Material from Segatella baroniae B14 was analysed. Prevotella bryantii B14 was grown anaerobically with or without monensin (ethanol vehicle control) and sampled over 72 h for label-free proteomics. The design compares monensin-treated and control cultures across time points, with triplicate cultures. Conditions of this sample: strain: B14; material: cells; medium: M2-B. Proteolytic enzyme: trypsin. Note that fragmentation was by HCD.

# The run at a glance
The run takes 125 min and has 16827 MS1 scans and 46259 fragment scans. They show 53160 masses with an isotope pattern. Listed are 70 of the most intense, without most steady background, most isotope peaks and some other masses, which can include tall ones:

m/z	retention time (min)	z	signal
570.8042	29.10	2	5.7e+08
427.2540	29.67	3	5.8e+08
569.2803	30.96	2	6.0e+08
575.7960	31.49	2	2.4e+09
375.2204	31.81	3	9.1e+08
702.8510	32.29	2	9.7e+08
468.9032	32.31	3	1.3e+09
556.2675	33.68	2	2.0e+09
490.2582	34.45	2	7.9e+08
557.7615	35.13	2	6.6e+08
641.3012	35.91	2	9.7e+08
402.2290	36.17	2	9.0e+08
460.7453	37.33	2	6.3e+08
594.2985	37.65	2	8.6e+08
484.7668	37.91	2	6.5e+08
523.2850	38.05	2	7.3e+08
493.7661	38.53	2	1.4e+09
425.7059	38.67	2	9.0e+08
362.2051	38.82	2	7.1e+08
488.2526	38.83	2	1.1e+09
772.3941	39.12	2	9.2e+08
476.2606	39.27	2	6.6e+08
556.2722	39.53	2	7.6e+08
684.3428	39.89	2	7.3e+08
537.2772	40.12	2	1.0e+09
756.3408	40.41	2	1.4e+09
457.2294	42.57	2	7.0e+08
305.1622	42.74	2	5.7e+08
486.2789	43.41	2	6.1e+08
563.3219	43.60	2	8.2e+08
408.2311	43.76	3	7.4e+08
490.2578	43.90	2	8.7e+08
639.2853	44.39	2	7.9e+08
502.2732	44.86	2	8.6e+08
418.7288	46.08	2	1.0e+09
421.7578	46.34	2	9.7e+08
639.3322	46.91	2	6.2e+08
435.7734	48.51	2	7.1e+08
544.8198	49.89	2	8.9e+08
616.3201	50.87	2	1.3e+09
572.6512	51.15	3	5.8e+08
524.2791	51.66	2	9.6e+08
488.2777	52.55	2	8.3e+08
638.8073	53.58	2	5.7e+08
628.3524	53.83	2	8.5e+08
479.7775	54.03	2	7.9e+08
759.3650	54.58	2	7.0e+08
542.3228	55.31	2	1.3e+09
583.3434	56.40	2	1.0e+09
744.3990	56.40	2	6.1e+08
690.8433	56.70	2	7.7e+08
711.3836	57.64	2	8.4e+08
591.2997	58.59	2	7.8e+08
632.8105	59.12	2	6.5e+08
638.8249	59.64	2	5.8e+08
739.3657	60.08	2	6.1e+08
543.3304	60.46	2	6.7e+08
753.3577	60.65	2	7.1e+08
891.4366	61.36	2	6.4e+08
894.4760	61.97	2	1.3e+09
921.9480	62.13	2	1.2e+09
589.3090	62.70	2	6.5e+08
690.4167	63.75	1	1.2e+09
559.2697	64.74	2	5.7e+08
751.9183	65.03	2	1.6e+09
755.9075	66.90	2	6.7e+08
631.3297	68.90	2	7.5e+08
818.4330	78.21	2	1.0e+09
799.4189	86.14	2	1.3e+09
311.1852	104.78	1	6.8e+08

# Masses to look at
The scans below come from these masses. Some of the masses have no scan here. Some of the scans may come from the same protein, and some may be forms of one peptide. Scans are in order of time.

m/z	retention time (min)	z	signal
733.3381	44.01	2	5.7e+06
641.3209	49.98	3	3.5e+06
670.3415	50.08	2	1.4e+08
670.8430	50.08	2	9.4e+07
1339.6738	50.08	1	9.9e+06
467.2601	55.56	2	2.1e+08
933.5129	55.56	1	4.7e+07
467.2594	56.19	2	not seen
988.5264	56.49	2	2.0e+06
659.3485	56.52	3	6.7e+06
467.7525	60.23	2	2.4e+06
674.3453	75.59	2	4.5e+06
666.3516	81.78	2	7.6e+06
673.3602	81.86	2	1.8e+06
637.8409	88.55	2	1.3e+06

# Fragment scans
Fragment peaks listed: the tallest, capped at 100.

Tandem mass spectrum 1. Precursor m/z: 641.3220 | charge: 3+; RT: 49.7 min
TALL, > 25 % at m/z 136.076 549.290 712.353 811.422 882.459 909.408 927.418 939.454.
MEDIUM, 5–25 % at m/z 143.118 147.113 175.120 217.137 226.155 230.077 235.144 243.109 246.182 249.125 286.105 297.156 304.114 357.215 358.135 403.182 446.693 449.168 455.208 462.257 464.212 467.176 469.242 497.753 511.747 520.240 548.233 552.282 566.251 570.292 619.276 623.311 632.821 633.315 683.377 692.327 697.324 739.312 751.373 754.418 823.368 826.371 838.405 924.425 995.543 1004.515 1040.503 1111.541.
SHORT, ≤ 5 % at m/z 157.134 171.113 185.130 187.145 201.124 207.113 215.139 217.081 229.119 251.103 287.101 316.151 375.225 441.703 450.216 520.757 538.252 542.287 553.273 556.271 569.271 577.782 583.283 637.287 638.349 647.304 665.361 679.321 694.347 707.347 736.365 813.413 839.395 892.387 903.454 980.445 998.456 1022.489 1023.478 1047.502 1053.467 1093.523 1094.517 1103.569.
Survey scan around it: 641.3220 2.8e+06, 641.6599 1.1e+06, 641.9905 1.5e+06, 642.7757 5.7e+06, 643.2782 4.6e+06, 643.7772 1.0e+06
Candidate: AGNDPKNETIAVYSSEVK
Chance of being right: 99%
Other candidates: none
Protein: Sialic acid-specific 9-O-acetylesterase (PBR_0354, D8DY05, Segatella baroniae)
Peak annotations: y1 147.113; y2 246.182; y3 375.225; y4 462.257; y5 549.290; y6 712.353; y7 811.422; y8 882.459; y9 995.543; b3 243.109; b4 358.135; b6 583.283; b7 697.324; b8 826.371; b9 927.418; b9^2+ 464.212; b10 1040.503; b10^2+ 520.757; b11 1111.541; b11^2+ 556.271; y3-H2O 357.215; y6-H2O 694.347; b7-H2O 679.321; b9-H2O 909.408; b9-H2O^2+ 455.208; b10-H2O 1022.489; b10-NH3 1023.478; b10-H2O^2+ 511.747; b11-H2O 1093.523; b11-NH3 1094.517; internal AV-CO 143.118; internal IA-CO 157.134; internal AV 171.113; internal IA 185.130; internal TI-CO 187.145; internal EV-CO 201.124; internal TI 215.139; internal SE 217.081; internal PK 226.155; internal EV 229.119; internal ND 230.077; internal YS 251.103; internal SSE-H2O 286.105; internal GND 287.101; internal SSE 304.114; internal SEV 316.151; internal SSEV 403.182; internal YSSE 467.176; internal PKNE 469.242; internal PKNET 570.292; internal PKNETI 683.377; Y immonium 136.076

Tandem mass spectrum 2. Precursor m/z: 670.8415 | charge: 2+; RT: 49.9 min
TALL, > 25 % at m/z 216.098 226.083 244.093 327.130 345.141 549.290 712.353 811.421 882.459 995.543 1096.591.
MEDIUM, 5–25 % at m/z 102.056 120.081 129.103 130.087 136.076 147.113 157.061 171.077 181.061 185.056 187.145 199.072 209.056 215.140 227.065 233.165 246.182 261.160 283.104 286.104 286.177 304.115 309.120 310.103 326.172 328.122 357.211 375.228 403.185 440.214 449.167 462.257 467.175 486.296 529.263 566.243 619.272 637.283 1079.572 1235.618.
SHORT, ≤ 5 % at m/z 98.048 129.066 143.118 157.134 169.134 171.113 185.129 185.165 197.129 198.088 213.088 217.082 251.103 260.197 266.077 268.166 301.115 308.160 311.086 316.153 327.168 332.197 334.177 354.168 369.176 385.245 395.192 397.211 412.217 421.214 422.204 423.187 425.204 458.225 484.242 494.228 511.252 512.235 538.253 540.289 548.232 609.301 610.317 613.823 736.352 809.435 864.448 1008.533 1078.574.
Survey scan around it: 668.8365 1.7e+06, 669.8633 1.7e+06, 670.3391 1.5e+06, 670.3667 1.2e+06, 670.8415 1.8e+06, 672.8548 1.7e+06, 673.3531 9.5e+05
Candidate: NETIAVYSSEVK with an M+1 precursor
Chance of being right: 99%
Other candidates: none
Protein: Sialic acid-specific 9-O-acetylesterase (PBR_0354, D8DY05, Segatella baroniae)
Peak annotations: y1 147.113; y2 246.182; y3 375.228; y4 462.257; y5 549.290; y6 712.353; y7 811.421; y8 882.459; y9 995.543; y10 1096.591; b2 244.093; b3 345.141; b4 458.225; b5 529.263; y1-H2O 129.103; y1-NH3 130.087; y3-H2O 357.211; y7-H2O^2+ 397.211; y8-H2O 864.448; y10-H2O 1078.574; y10-NH3 1079.572; y10-NH3^2+ 540.289; b2-H2O 226.083; b2-NH3 227.065; b3-H2O 327.130; b4-H2O 440.214; b5-H2O 511.252; b5-NH3 512.235; b6-H2O 610.317; a2 216.098; internal AV-CO 143.118; internal IA-CO 157.134; internal AV 171.113; internal IA 185.129; internal TI-CO 187.145; internal TI-H2O 197.129; internal SE-H2O 199.072; internal TI 215.140; internal SE 217.082; internal YS 251.103; internal TIA-H2O 268.166; internal SSE-H2O 286.104; internal TIA 286.177; internal SSE 304.115; internal SEV 316.153; internal AVY 334.177; internal TIAV 385.245; internal SSEV 403.185; internal YSSE 467.175; E immonium 102.056; Y immonium 136.076

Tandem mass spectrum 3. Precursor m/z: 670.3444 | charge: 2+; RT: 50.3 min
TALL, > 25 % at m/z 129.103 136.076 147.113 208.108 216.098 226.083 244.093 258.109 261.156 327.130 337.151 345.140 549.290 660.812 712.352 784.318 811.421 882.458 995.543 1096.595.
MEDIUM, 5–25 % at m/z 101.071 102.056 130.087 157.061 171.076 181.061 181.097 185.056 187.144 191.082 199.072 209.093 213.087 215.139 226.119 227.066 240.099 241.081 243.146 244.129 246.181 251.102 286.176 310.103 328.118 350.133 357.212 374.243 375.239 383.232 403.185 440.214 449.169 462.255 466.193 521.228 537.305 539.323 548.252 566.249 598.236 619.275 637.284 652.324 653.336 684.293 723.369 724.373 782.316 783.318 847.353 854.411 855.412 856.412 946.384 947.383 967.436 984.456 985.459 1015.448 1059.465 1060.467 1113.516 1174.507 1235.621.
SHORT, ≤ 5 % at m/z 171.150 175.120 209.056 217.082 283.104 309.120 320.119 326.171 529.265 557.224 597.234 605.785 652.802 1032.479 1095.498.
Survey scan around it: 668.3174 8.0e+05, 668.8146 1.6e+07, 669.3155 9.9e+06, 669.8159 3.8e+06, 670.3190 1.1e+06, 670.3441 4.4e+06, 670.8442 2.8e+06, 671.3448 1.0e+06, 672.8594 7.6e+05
Against scan 1, this peptide measures about 582.27 Da lighter. Recurring here: scan 1's y1, y2, y4, y5, y6, y7, y8 and y9. Moved by the same mass: scan 1's b8 to 244.093 (b2 here), b9 to 345.140 (b3 here), b11 to 529.265 (b5 here).
Candidate: NETIAVYSSEVK
Chance of being right: 90%
Other candidates: none
Protein: Sialic acid-specific 9-O-acetylesterase (PBR_0354, D8DY05, Segatella baroniae)
Peak annotations: y1 147.113; y2 246.181; y4 462.255; y5 549.290; y6 712.352; y7 811.421; y8 882.458; y9 995.543; y10 1096.595; b2 244.093; b3 345.140; b5 529.265; y1-H2O 129.103; y1-NH3 130.087; y3-H2O 357.212; b2-H2O 226.083; b2-NH3 227.066; b3-H2O 327.130; b3-NH3 328.118; b4-H2O 440.214; a2 216.098; internal TI-CO 187.144; internal SE-H2O 199.072; internal TI 215.139; internal SE 217.082; internal YS 251.102; internal TIA 286.176; internal SSEV 403.185; E immonium 102.056; Y immonium 136.076
Looks chimeric with: QPQEMADYLNK (2+), giving b2 226.119; y2 261.156; y3 374.243; y4 537.305; y6 723.369; y7 854.411

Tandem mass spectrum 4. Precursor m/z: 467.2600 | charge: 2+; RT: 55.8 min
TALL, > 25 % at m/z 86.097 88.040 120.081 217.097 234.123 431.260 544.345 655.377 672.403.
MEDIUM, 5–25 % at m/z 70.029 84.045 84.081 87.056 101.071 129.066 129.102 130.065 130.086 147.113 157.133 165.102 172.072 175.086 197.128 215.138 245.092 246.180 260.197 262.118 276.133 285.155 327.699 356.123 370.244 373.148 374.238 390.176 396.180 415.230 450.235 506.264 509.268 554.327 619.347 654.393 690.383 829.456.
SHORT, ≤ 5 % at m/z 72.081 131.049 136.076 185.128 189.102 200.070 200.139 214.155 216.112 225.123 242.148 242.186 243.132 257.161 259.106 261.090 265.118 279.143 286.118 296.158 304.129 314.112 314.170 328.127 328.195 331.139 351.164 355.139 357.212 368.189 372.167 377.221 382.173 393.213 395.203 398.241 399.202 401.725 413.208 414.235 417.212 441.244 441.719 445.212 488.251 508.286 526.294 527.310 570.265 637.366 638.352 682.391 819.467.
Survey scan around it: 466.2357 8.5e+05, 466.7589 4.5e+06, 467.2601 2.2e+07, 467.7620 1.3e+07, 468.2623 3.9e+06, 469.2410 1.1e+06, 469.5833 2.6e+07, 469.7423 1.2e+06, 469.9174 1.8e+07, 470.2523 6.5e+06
Candidate: NFQLGNLK
Chance of being right: 99%
Other candidates: none
Protein: Sialic acid-specific 9-O-acetylesterase (PBR_0354, D8DY05, Segatella baroniae)
Peak annotations: y1 147.113; y2 260.197; y3 374.238; y4 431.260; y5 544.345; y6 672.403; y7 819.467; b2 262.118; b3 390.176; y1-H2O 129.102; y1-NH3 130.086; y2-H2O 242.186; y3-NH3 357.212; y4-NH3 414.235; y6-NH3 655.377; y6-NH3^2+ 328.195; y7-NH3^2+ 401.725; b2-NH3 245.092; b3-H2O 372.167; b3-NH3 373.148; a1 87.056; a2 234.123; internal GN 172.072; internal QL-CO 214.155; internal QL 242.148; internal FQ 276.133; internal LGN 285.155; internal LGNL 398.241; Q-NH3 immonium 84.045; K-NH3 immonium 84.081; L/I immonium 86.097; Q immonium 101.071; F immonium 120.081

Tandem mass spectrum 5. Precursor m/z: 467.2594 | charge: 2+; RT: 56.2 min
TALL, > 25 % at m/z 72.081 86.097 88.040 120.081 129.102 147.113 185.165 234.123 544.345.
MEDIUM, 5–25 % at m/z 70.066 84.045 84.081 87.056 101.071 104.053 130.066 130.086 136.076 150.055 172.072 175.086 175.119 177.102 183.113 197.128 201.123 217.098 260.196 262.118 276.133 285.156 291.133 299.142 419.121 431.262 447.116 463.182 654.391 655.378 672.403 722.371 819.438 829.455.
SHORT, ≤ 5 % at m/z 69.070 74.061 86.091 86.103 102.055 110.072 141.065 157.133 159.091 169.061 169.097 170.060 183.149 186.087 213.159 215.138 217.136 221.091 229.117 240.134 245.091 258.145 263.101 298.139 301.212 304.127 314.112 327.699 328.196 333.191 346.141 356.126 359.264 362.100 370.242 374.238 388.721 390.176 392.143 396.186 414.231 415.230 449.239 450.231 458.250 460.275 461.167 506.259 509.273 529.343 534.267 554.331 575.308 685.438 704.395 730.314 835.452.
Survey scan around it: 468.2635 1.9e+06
The same precursor as scan 4 and at about the same time. Recurring here: scan 4's b2, b3, y1, y2, y3, y4, y5 and y6.
Candidate: NFQLGNLK
Chance of being right: 99%
Other candidates: none
Protein: Sialic acid-specific 9-O-acetylesterase (PBR_0354, D8DY05, Segatella baroniae)
Peak annotations: y1 147.113; y2 260.196; y3 374.238; y4 431.262; y5 544.345; y6 672.403; b2 262.118; b3 390.176; y1-H2O 129.102; y1-NH3 130.086; y4-NH3 414.231; y6-NH3 655.378; b2-NH3 245.091; a1 87.056; a2 234.123; p-H2O^2+ 458.250; internal GN 172.072; internal FQ 276.133; internal LGN 285.156; Q-NH3 immonium 84.045; K-NH3 immonium 84.081; L/I immonium 86.097; Q immonium 101.071; F immonium 120.081

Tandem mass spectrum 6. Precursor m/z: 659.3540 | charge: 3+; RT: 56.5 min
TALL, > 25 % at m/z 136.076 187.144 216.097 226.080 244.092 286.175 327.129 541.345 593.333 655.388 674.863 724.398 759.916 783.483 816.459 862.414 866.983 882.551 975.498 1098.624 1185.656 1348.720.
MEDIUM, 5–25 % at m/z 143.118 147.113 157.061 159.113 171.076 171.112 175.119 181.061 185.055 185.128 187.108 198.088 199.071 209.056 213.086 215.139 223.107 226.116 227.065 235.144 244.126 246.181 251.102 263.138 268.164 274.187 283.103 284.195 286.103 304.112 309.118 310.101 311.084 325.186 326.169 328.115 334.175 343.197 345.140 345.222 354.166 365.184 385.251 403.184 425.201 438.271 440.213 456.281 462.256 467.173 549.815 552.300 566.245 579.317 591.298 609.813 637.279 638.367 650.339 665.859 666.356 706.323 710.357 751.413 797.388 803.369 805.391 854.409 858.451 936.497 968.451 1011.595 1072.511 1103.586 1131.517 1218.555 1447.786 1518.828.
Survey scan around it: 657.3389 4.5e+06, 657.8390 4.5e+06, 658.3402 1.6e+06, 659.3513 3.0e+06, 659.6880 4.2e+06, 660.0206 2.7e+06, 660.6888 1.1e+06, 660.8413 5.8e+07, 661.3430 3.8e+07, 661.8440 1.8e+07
Compared with scan 3, the neutral mass is about 636.37 Da heavier. Recurring here: scan 3's b2 and b3. Shifted by that mass: that scan's y1 to 783.483 (y7 here), y2 to 882.551 (y8 here), y4 to 1098.624 (y10 here), y5 to 1185.656 (y11 here), y6 to 1348.720 (y12 here).
Candidate: NETIAVYSSEVKNPVAVR
Chance of being right: 99%
Other candidates: none
Protein: Sialic acid-specific 9-O-acetylesterase (PBR_0354, D8DY05, Segatella baroniae)
Peak annotations: y1 175.119; y2 274.187; y3 345.222; y5 541.345; y6 655.388; y7 783.483; y8 882.551; y9 1011.595; y10 1098.624; y10^2+ 549.815; y11 1185.656; y11^2+ 593.333; y12 1348.720; y12^2+ 674.863; y13 1447.786; y13^2+ 724.398; y14 1518.828; y14^2+ 759.916; y15^2+ 816.459; y16^2+ 866.983; b2 244.092; b3 345.140; y6-NH3 638.367; y12-H2O^2+ 665.859; y12-NH3^2+ 666.356; b2-H2O 226.080; b2-NH3 227.065; b3-H2O 327.129; b3-NH3 328.115; b4-H2O 440.213; a2 216.097; internal AV-CO 143.118; internal AV 171.112; internal IA 185.128; internal TI-CO 187.144; internal TI 215.139; internal YS-CO 223.107; internal VY-CO 235.144; internal YS 251.102; internal VY 263.138; internal PVA 268.164; internal IAV 284.195; internal SSE-H2O 286.103; internal TIA 286.175; internal SSE 304.112; internal AVY 334.175; internal SSEV 403.184; internal YSSE 467.173; Y immonium 136.076
Looks chimeric with: VSYNGSMTISMK (2+), giving y1 147.113; b2 187.108; y3 365.184; y5 579.317; y6 710.357; y7 797.388; y8 854.409; y9 968.451; y10 1131.517; y11 1218.555

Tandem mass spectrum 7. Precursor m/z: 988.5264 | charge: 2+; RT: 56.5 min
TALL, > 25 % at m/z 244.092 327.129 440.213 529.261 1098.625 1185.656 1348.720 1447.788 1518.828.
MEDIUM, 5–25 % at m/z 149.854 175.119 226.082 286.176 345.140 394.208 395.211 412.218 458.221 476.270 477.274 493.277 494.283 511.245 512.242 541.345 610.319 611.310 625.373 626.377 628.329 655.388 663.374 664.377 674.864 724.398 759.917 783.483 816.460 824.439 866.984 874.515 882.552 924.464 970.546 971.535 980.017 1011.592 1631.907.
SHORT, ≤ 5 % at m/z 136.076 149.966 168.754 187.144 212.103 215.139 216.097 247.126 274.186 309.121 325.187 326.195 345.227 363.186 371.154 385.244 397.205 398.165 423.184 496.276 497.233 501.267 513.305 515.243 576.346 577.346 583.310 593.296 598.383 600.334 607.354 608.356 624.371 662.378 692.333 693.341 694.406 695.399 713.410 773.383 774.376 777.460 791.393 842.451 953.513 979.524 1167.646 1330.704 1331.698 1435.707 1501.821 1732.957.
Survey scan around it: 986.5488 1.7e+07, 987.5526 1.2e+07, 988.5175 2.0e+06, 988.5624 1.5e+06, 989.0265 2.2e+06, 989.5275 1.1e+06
The same neutral mass as scan 6, at another charge and at about the same time. The peaks in common include scan 6's y12, y12^2+, y13, y13^2+, y14, y14^2+, y15^2+ and y16^2+.
Candidate: NETIAVYSSEVKNPVAVR
Chance of being right: 99%
Other candidates: none
Protein: Sialic acid-specific 9-O-acetylesterase (PBR_0354, D8DY05, Segatella baroniae)
Peak annotations: y1 175.119; y2 274.186; y3 345.227; y5 541.345; y6 655.388; y7 783.483; y8 882.552; y9 1011.592; y10 1098.625; y11 1185.656; y12 1348.720; y12^2+ 674.864; y13 1447.788; y13^2+ 724.398; y14 1518.828; y14^2+ 759.917; y15 1631.907; y15^2+ 816.460; y16 1732.957; y16^2+ 866.984; b2 244.092; b3 345.140; b4 458.221; b5 529.261; b6 628.329; b7 791.393; b13 1435.707; y11-H2O 1167.646; y12-H2O 1330.704; y12-NH3 1331.698; b2-H2O 226.082; b3-H2O 327.129; b4-H2O 440.213; b5-H2O 511.245; b6-H2O 610.319; b7-H2O 773.383; a2 216.097; a5 501.267; a6 600.334; p-H2O^2+ 979.524; p-NH3^2+ 980.017; internal TI-CO 187.144; internal NP 212.103; internal TI 215.139; internal TIA 286.176; internal TIAV 385.244; Y immonium 136.076

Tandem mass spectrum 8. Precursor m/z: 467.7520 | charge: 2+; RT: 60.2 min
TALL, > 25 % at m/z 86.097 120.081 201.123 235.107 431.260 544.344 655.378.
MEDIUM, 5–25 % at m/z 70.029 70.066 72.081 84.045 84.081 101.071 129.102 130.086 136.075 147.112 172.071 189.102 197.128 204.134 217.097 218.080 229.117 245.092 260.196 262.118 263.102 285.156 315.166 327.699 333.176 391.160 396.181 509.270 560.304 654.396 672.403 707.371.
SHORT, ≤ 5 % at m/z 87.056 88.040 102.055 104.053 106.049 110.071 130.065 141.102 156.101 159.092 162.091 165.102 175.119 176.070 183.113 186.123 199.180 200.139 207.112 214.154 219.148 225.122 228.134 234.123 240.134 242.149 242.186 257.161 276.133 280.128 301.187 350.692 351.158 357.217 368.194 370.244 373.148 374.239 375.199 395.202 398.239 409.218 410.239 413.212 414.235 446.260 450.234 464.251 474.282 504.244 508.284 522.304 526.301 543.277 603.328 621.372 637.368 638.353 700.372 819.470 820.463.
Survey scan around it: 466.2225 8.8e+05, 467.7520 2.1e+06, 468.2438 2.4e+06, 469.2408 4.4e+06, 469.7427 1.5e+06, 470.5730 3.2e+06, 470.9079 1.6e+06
Against scan 4, the neutral mass is about 0.98 Da heavier. Recurring here: scan 4's y1, y2, y3, y4, y5, y6 and y7. Shifted by that mass: that scan's b2 to 263.102, b3 to 391.160.
Candidate: N(+0.98)FQLGNLK
Chance of being right: 99%
Other candidates: none
Protein: Sialic acid-specific 9-O-acetylesterase (PBR_0354, D8DY05, Segatella baroniae)
Peak annotations: y1 147.112; y2 260.196; y3 374.239; y4 431.260; y5 544.344; y6 672.403; y7 819.470; y7^2+ 410.239; b2 263.102; b3 391.160; b4 504.244; y1-H2O 129.102; y1-NH3 130.086; y2-H2O 242.186; y4-NH3 414.235; y6-NH3 655.378; b2-H2O 245.092; b3-H2O 373.148; a1 88.040; a2 235.107; internal GN 172.071; internal NL-CO 200.139; internal QL-CO 214.154; internal NL 228.134; internal QL 242.149; internal FQ 276.133; internal LGN 285.156; internal LGNL 398.239; internal QLGN 413.212; Q-NH3 immonium 84.045; K-NH3 immonium 84.081; L/I immonium 86.097; N immonium 87.056; Q immonium 101.071; F immonium 120.081

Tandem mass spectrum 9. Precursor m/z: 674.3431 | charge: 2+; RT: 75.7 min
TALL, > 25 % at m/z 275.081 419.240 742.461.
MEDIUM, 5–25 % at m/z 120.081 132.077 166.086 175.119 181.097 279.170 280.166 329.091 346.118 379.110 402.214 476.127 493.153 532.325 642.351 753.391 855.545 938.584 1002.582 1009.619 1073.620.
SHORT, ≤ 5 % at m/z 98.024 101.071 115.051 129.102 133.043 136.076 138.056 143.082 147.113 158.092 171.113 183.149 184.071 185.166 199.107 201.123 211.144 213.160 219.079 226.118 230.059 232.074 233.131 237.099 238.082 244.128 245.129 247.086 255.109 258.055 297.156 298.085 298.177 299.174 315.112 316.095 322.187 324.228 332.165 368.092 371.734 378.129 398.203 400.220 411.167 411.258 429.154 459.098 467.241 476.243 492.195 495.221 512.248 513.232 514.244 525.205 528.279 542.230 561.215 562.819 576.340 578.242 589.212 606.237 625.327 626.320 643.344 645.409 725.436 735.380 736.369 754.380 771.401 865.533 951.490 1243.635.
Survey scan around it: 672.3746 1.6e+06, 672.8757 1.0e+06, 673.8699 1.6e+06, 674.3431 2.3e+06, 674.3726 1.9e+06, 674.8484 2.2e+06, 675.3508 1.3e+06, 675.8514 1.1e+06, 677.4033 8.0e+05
Candidate: NC(+57.02)AM(+15.99)LPLLPFR
Chance of being right: 90%
Other candidates: none
Protein: Sialic acid-specific 9-O-acetylesterase (PBR_0354, D8DY05, Segatella baroniae)
Peak annotations: y1 175.119; y2 322.187; y3 419.240; y4 532.325; y5 645.409; y6 742.461; y6^2+ 371.734; y7 855.545; y8 1002.582; y9 1073.620; b2 275.081; b3 346.118; b4 493.153; b5 606.237; y1-NH3 158.092; y3-NH3 402.214; y6-NH3 725.436; y8-CH4SO 938.584; y9-CH4SO 1009.619; b2-NH3 258.055; b3-NH3 329.091; b4-CH4SO 429.154; b4-NH3 476.127; b5-NH3 589.212; a2 247.086; a5 578.242; p-CH4SO^2+ 642.351; internal LP-CO 183.149; internal LP 211.144; internal AM(+15.99) 219.079; internal C(+57.02)A 232.074; internal PF 245.129; internal LPL 324.228; internal AM(+15.99)L 332.165; internal C(+57.02)AM(+15.99) 379.110; internal C(+57.02)AM(+15.99)L 492.195; F immonium 120.081; C(cam) immonium 133.043

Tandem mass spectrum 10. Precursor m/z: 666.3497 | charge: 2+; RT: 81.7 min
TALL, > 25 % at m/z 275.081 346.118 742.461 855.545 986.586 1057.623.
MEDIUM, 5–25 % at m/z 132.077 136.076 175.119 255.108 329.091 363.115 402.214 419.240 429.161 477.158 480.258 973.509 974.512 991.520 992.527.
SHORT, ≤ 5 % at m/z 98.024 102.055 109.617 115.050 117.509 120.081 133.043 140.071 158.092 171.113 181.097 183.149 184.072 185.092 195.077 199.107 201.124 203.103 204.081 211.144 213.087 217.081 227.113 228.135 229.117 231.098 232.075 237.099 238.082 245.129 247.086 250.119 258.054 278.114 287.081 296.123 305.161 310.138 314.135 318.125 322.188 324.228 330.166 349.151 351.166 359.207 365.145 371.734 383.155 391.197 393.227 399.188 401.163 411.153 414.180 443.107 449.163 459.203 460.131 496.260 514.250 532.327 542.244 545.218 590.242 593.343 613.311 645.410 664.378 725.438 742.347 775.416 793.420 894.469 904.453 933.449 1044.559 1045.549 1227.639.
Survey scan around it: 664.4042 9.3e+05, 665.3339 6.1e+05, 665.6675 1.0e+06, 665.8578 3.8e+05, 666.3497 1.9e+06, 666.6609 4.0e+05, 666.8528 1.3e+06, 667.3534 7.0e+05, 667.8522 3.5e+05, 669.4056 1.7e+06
Compared with scan 9, this peptide measures about 15.99 Da lighter. The peaks in common include scan 9's y1, y2, y3, y4, y5, y6, y6^2+ and y7. Moved by the same mass: scan 9's b4 to 477.158, b5 to 590.242, y8 to 986.586, y9 to 1057.623.
Candidate: NC(+57.02)AMLPLLPFR
Chance of being right: 99%
Other candidates: none
Protein: Sialic acid-specific 9-O-acetylesterase (PBR_0354, D8DY05, Segatella baroniae)
Peak annotations: y1 175.119; y2 322.188; y3 419.240; y4 532.327; y5 645.410; y6 742.461; y6^2+ 371.734; y7 855.545; y8 986.586; y9 1057.623; b2 275.081; b3 346.118; b4 477.158; b5 590.242; y1-NH3 158.092; y2-NH3 305.161; y3-NH3 402.214; y6-NH3 725.438; b2-NH3 258.054; b3-NH3 329.091; b4-NH3 460.131; a2 247.086; a3 318.125; a4 449.163; internal LP-CO 183.149; internal C(+57.02)A-CO 204.081; internal LP 211.144; internal C(+57.02)A 232.075; internal PF 245.129; internal LPL 324.228; internal C(+57.02)AM 363.115; F immonium 120.081; C(cam) immonium 133.043

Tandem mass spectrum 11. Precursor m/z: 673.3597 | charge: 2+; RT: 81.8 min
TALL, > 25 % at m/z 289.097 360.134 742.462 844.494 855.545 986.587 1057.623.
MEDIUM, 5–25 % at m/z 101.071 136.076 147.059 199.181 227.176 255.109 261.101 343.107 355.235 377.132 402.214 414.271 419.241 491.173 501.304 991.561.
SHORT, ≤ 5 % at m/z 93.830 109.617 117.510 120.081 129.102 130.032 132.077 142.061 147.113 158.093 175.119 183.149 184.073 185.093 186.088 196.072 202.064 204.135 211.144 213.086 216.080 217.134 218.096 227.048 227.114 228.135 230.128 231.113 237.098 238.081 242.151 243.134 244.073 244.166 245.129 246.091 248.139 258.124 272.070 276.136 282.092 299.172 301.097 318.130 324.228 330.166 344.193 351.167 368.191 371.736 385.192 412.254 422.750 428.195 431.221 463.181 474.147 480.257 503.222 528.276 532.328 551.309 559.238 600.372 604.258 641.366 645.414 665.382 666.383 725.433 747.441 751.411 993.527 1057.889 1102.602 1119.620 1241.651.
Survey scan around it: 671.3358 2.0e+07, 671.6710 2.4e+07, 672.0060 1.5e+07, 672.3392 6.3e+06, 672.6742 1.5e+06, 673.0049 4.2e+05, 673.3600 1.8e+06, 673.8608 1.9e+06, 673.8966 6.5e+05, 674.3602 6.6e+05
Relative to scan 10, the neutral mass is about 14.02 Da heavier. Shared peaks include that scan's y3, y4, y5, y6, y6^2+, y7, y8 and y9. Shifted by that mass: scan 10's b2 to 289.097, b3 to 360.134, b4 to 491.173, b5 to 604.258.
Candidate: NC(+71.04)AMLPLLPFR
Chance of being right: 70%
Other candidates: none
Protein: Sialic acid-specific 9-O-acetylesterase (PBR_0354, D8DY05, Segatella baroniae), if the peptide is right
Peak annotations: y1 175.119; y3 419.241; y4 532.328; y5 645.414; y6 742.462; y6^2+ 371.736; y7 855.545; y8 986.587; y9 1057.623; b2 289.097; b3 360.134; b4 491.173; b5 604.258; y1-NH3 158.093; y3-NH3 402.214; y6-NH3 725.433; b2-NH3 272.070; b3-NH3 343.107; b4-NH3 474.147; a2 261.101; a4 463.181; internal LP-CO 183.149; internal LL-CO 199.181; internal LP 211.144; internal PF-CO 217.134; internal C(+71.04)A-CO 218.096; internal LL 227.176; internal PF 245.129; internal C(+71.04)A 246.091; internal LPL 324.228; internal C(+71.04)AM 377.132; F immonium 120.081

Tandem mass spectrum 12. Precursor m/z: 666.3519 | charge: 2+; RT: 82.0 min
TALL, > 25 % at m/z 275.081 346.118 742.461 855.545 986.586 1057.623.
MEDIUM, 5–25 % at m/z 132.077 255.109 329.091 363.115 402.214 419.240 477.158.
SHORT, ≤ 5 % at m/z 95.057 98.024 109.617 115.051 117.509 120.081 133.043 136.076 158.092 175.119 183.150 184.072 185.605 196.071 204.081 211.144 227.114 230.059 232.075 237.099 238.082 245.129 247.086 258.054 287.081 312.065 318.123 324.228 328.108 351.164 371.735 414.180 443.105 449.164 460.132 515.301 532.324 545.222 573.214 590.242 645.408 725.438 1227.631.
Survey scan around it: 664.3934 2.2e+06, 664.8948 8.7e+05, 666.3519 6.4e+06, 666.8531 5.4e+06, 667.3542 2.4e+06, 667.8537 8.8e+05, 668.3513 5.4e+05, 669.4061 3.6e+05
The same precursor as scan 10 and at about the same time. Recurring here: scan 10's y3, y4, y5, y6, y6^2+, y7, y8 and y9.
Candidate: NC(+57.02)AMLPLLPFR
Chance of being right: 99%
Other candidates: none
Protein: Sialic acid-specific 9-O-acetylesterase (PBR_0354, D8DY05, Segatella baroniae)
Peak annotations: y1 175.119; y3 419.240; y4 532.324; y5 645.408; y6 742.461; y6^2+ 371.735; y7 855.545; y8 986.586; y9 1057.623; b2 275.081; b3 346.118; b4 477.158; b5 590.242; y1-NH3 158.092; y3-NH3 402.214; y4-NH3 515.301; y6-NH3 725.438; b2-NH3 258.054; b3-H2O 328.108; b3-NH3 329.091; b4-NH3 460.132; b5-NH3 573.214; a2 247.086; a3 318.123; a4 449.164; internal LP-CO 183.150; internal C(+57.02)A-CO 204.081; internal LP 211.144; internal C(+57.02)A 232.075; internal ML 245.129; internal LPL 324.228; internal C(+57.02)AM 363.115; F immonium 120.081; C(cam) immonium 133.043

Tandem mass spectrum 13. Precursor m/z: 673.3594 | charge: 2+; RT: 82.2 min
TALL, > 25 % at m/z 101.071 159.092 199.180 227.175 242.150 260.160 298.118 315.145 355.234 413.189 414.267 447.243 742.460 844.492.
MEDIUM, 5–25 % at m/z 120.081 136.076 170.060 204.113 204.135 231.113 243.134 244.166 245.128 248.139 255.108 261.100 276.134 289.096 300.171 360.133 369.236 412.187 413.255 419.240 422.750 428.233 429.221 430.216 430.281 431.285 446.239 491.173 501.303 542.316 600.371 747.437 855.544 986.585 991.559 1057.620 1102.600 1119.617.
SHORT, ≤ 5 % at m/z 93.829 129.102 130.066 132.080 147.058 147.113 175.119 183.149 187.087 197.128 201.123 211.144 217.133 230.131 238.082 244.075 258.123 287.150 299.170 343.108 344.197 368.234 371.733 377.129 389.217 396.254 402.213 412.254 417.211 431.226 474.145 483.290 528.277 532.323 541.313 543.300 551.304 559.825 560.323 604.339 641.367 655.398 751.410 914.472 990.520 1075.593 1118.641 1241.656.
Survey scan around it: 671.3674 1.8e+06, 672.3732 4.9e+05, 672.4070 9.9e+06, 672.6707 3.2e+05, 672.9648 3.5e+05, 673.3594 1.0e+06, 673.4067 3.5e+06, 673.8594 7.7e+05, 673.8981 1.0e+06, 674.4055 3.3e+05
Compared with scan 12, this peptide measures about 14.02 Da heavier. Shared peaks include scan 12's y1, y3, y4, y6, y6^2+, y7, y8 and y9. Moved by the same mass: scan 12's b2 to 289.096, b3 to 360.133, b4 to 491.173.
Candidate: NC(+71.04)AMLPLLPFR
Chance of being right: 75%
Other candidates: none
Protein: Sialic acid-specific 9-O-acetylesterase (PBR_0354, D8DY05, Segatella baroniae), if the peptide is right
Peak annotations: y1 175.119; y3 419.240; y4 532.323; y6 742.460; y6^2+ 371.733; y7 855.544; y8 986.585; y9 1057.620; b2 289.096; b3 360.133; b4 491.173; y3-NH3 402.213; b3-NH3 343.108; b4-NH3 474.145; a2 261.100; F immonium 120.081

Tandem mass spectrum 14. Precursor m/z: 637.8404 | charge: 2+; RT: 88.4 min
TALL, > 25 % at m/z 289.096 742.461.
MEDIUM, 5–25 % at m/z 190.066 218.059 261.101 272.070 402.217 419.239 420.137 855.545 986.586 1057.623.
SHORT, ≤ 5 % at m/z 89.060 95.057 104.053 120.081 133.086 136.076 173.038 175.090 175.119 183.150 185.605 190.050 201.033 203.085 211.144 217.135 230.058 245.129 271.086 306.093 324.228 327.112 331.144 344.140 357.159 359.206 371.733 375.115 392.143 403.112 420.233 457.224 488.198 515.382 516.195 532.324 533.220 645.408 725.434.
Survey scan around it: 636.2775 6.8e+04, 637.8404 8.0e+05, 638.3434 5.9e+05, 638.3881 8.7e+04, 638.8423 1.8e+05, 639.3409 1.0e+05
Compared with scan 10, this peptide measures about 57.02 Da lighter. Recurring here: scan 10's y3, y4, y5, y6, y6^2+, y7, y8 and y9. Shifted by that mass: scan 10's b2 to 218.059, b3 to 289.096, b4 to 420.137, b5 to 533.220.
Candidate: NCAMLPLLPFR
Chance of being right: 99%
Other candidates: none
Protein: Sialic acid-specific 9-O-acetylesterase (PBR_0354, D8DY05, Segatella baroniae)
Peak annotations: y1 175.119; y3 419.239; y4 532.324; y5 645.408; y6 742.461; y6^2+ 371.733; y7 855.545; y8 986.586; y9 1057.623; b2 218.059; b3 289.096; b4 420.137; b5 533.220; y3-NH3 402.217; y6-NH3 725.434; b2-NH3 201.033; b3-H2O 271.086; b3-NH3 272.070; b4-NH3 403.112; b5-NH3 516.195; a2 190.066; a3 261.101; a4 392.143; internal AM-CO 175.090; internal LP-CO 183.150; internal AM 203.085; internal LP 211.144; internal ML-CO 217.135; internal ML 245.129; internal CAM 306.093; internal LPL 324.228; M immonium 104.053; F immonium 120.081

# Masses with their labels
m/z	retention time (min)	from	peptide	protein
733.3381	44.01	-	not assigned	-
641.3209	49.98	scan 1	AGNDPKNETIAVYSSEVK	Sialic acid-specific 9-O-acetylesterase (D8DY05)
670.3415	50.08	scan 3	NETIAVYSSEVK	Sialic acid-specific 9-O-acetylesterase (D8DY05)
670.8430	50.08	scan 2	NETIAVYSSEVK with an M+1 precursor	Sialic acid-specific 9-O-acetylesterase (D8DY05)
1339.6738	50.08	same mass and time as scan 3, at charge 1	NETIAVYSSEVK	Sialic acid-specific 9-O-acetylesterase (D8DY05)
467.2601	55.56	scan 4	NFQLGNLK	Sialic acid-specific 9-O-acetylesterase (D8DY05)
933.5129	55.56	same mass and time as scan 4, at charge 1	NFQLGNLK	Sialic acid-specific 9-O-acetylesterase (D8DY05)
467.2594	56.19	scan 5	NFQLGNLK	Sialic acid-specific 9-O-acetylesterase (D8DY05)
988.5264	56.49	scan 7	NETIAVYSSEVKNPVAVR	Sialic acid-specific 9-O-acetylesterase (D8DY05)
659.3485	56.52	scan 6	NETIAVYSSEVKNPVAVR	Sialic acid-specific 9-O-acetylesterase (D8DY05)
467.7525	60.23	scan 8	N(+0.98)FQLGNLK	Sialic acid-specific 9-O-acetylesterase (D8DY05)
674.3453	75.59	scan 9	NC(+57.02)AM(+15.99)LPLLPFR	Sialic acid-specific 9-O-acetylesterase (D8DY05)
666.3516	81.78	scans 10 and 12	NC(+57.02)AMLPLLPFR	Sialic acid-specific 9-O-acetylesterase (D8DY05)
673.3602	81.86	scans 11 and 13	NC(+71.04)AMLPLLPFR (uncertain)	Sialic acid-specific 9-O-acetylesterase (D8DY05), if the peptide is right
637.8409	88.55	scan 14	NCAMLPLLPFR	Sialic acid-specific 9-O-acetylesterase (D8DY05)

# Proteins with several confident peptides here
- Scans 1, 2, 3, 4, 5, 6, 7, 8, 9, 10, 12 and 14: 5 peptides of Sialic acid-specific 9-O-acetylesterase (PBR_0354, D8DY05, Segatella baroniae). These scans cover residues 435-458 and 463-481 of its 485 residues. Scans 11 and 13 may belong here too.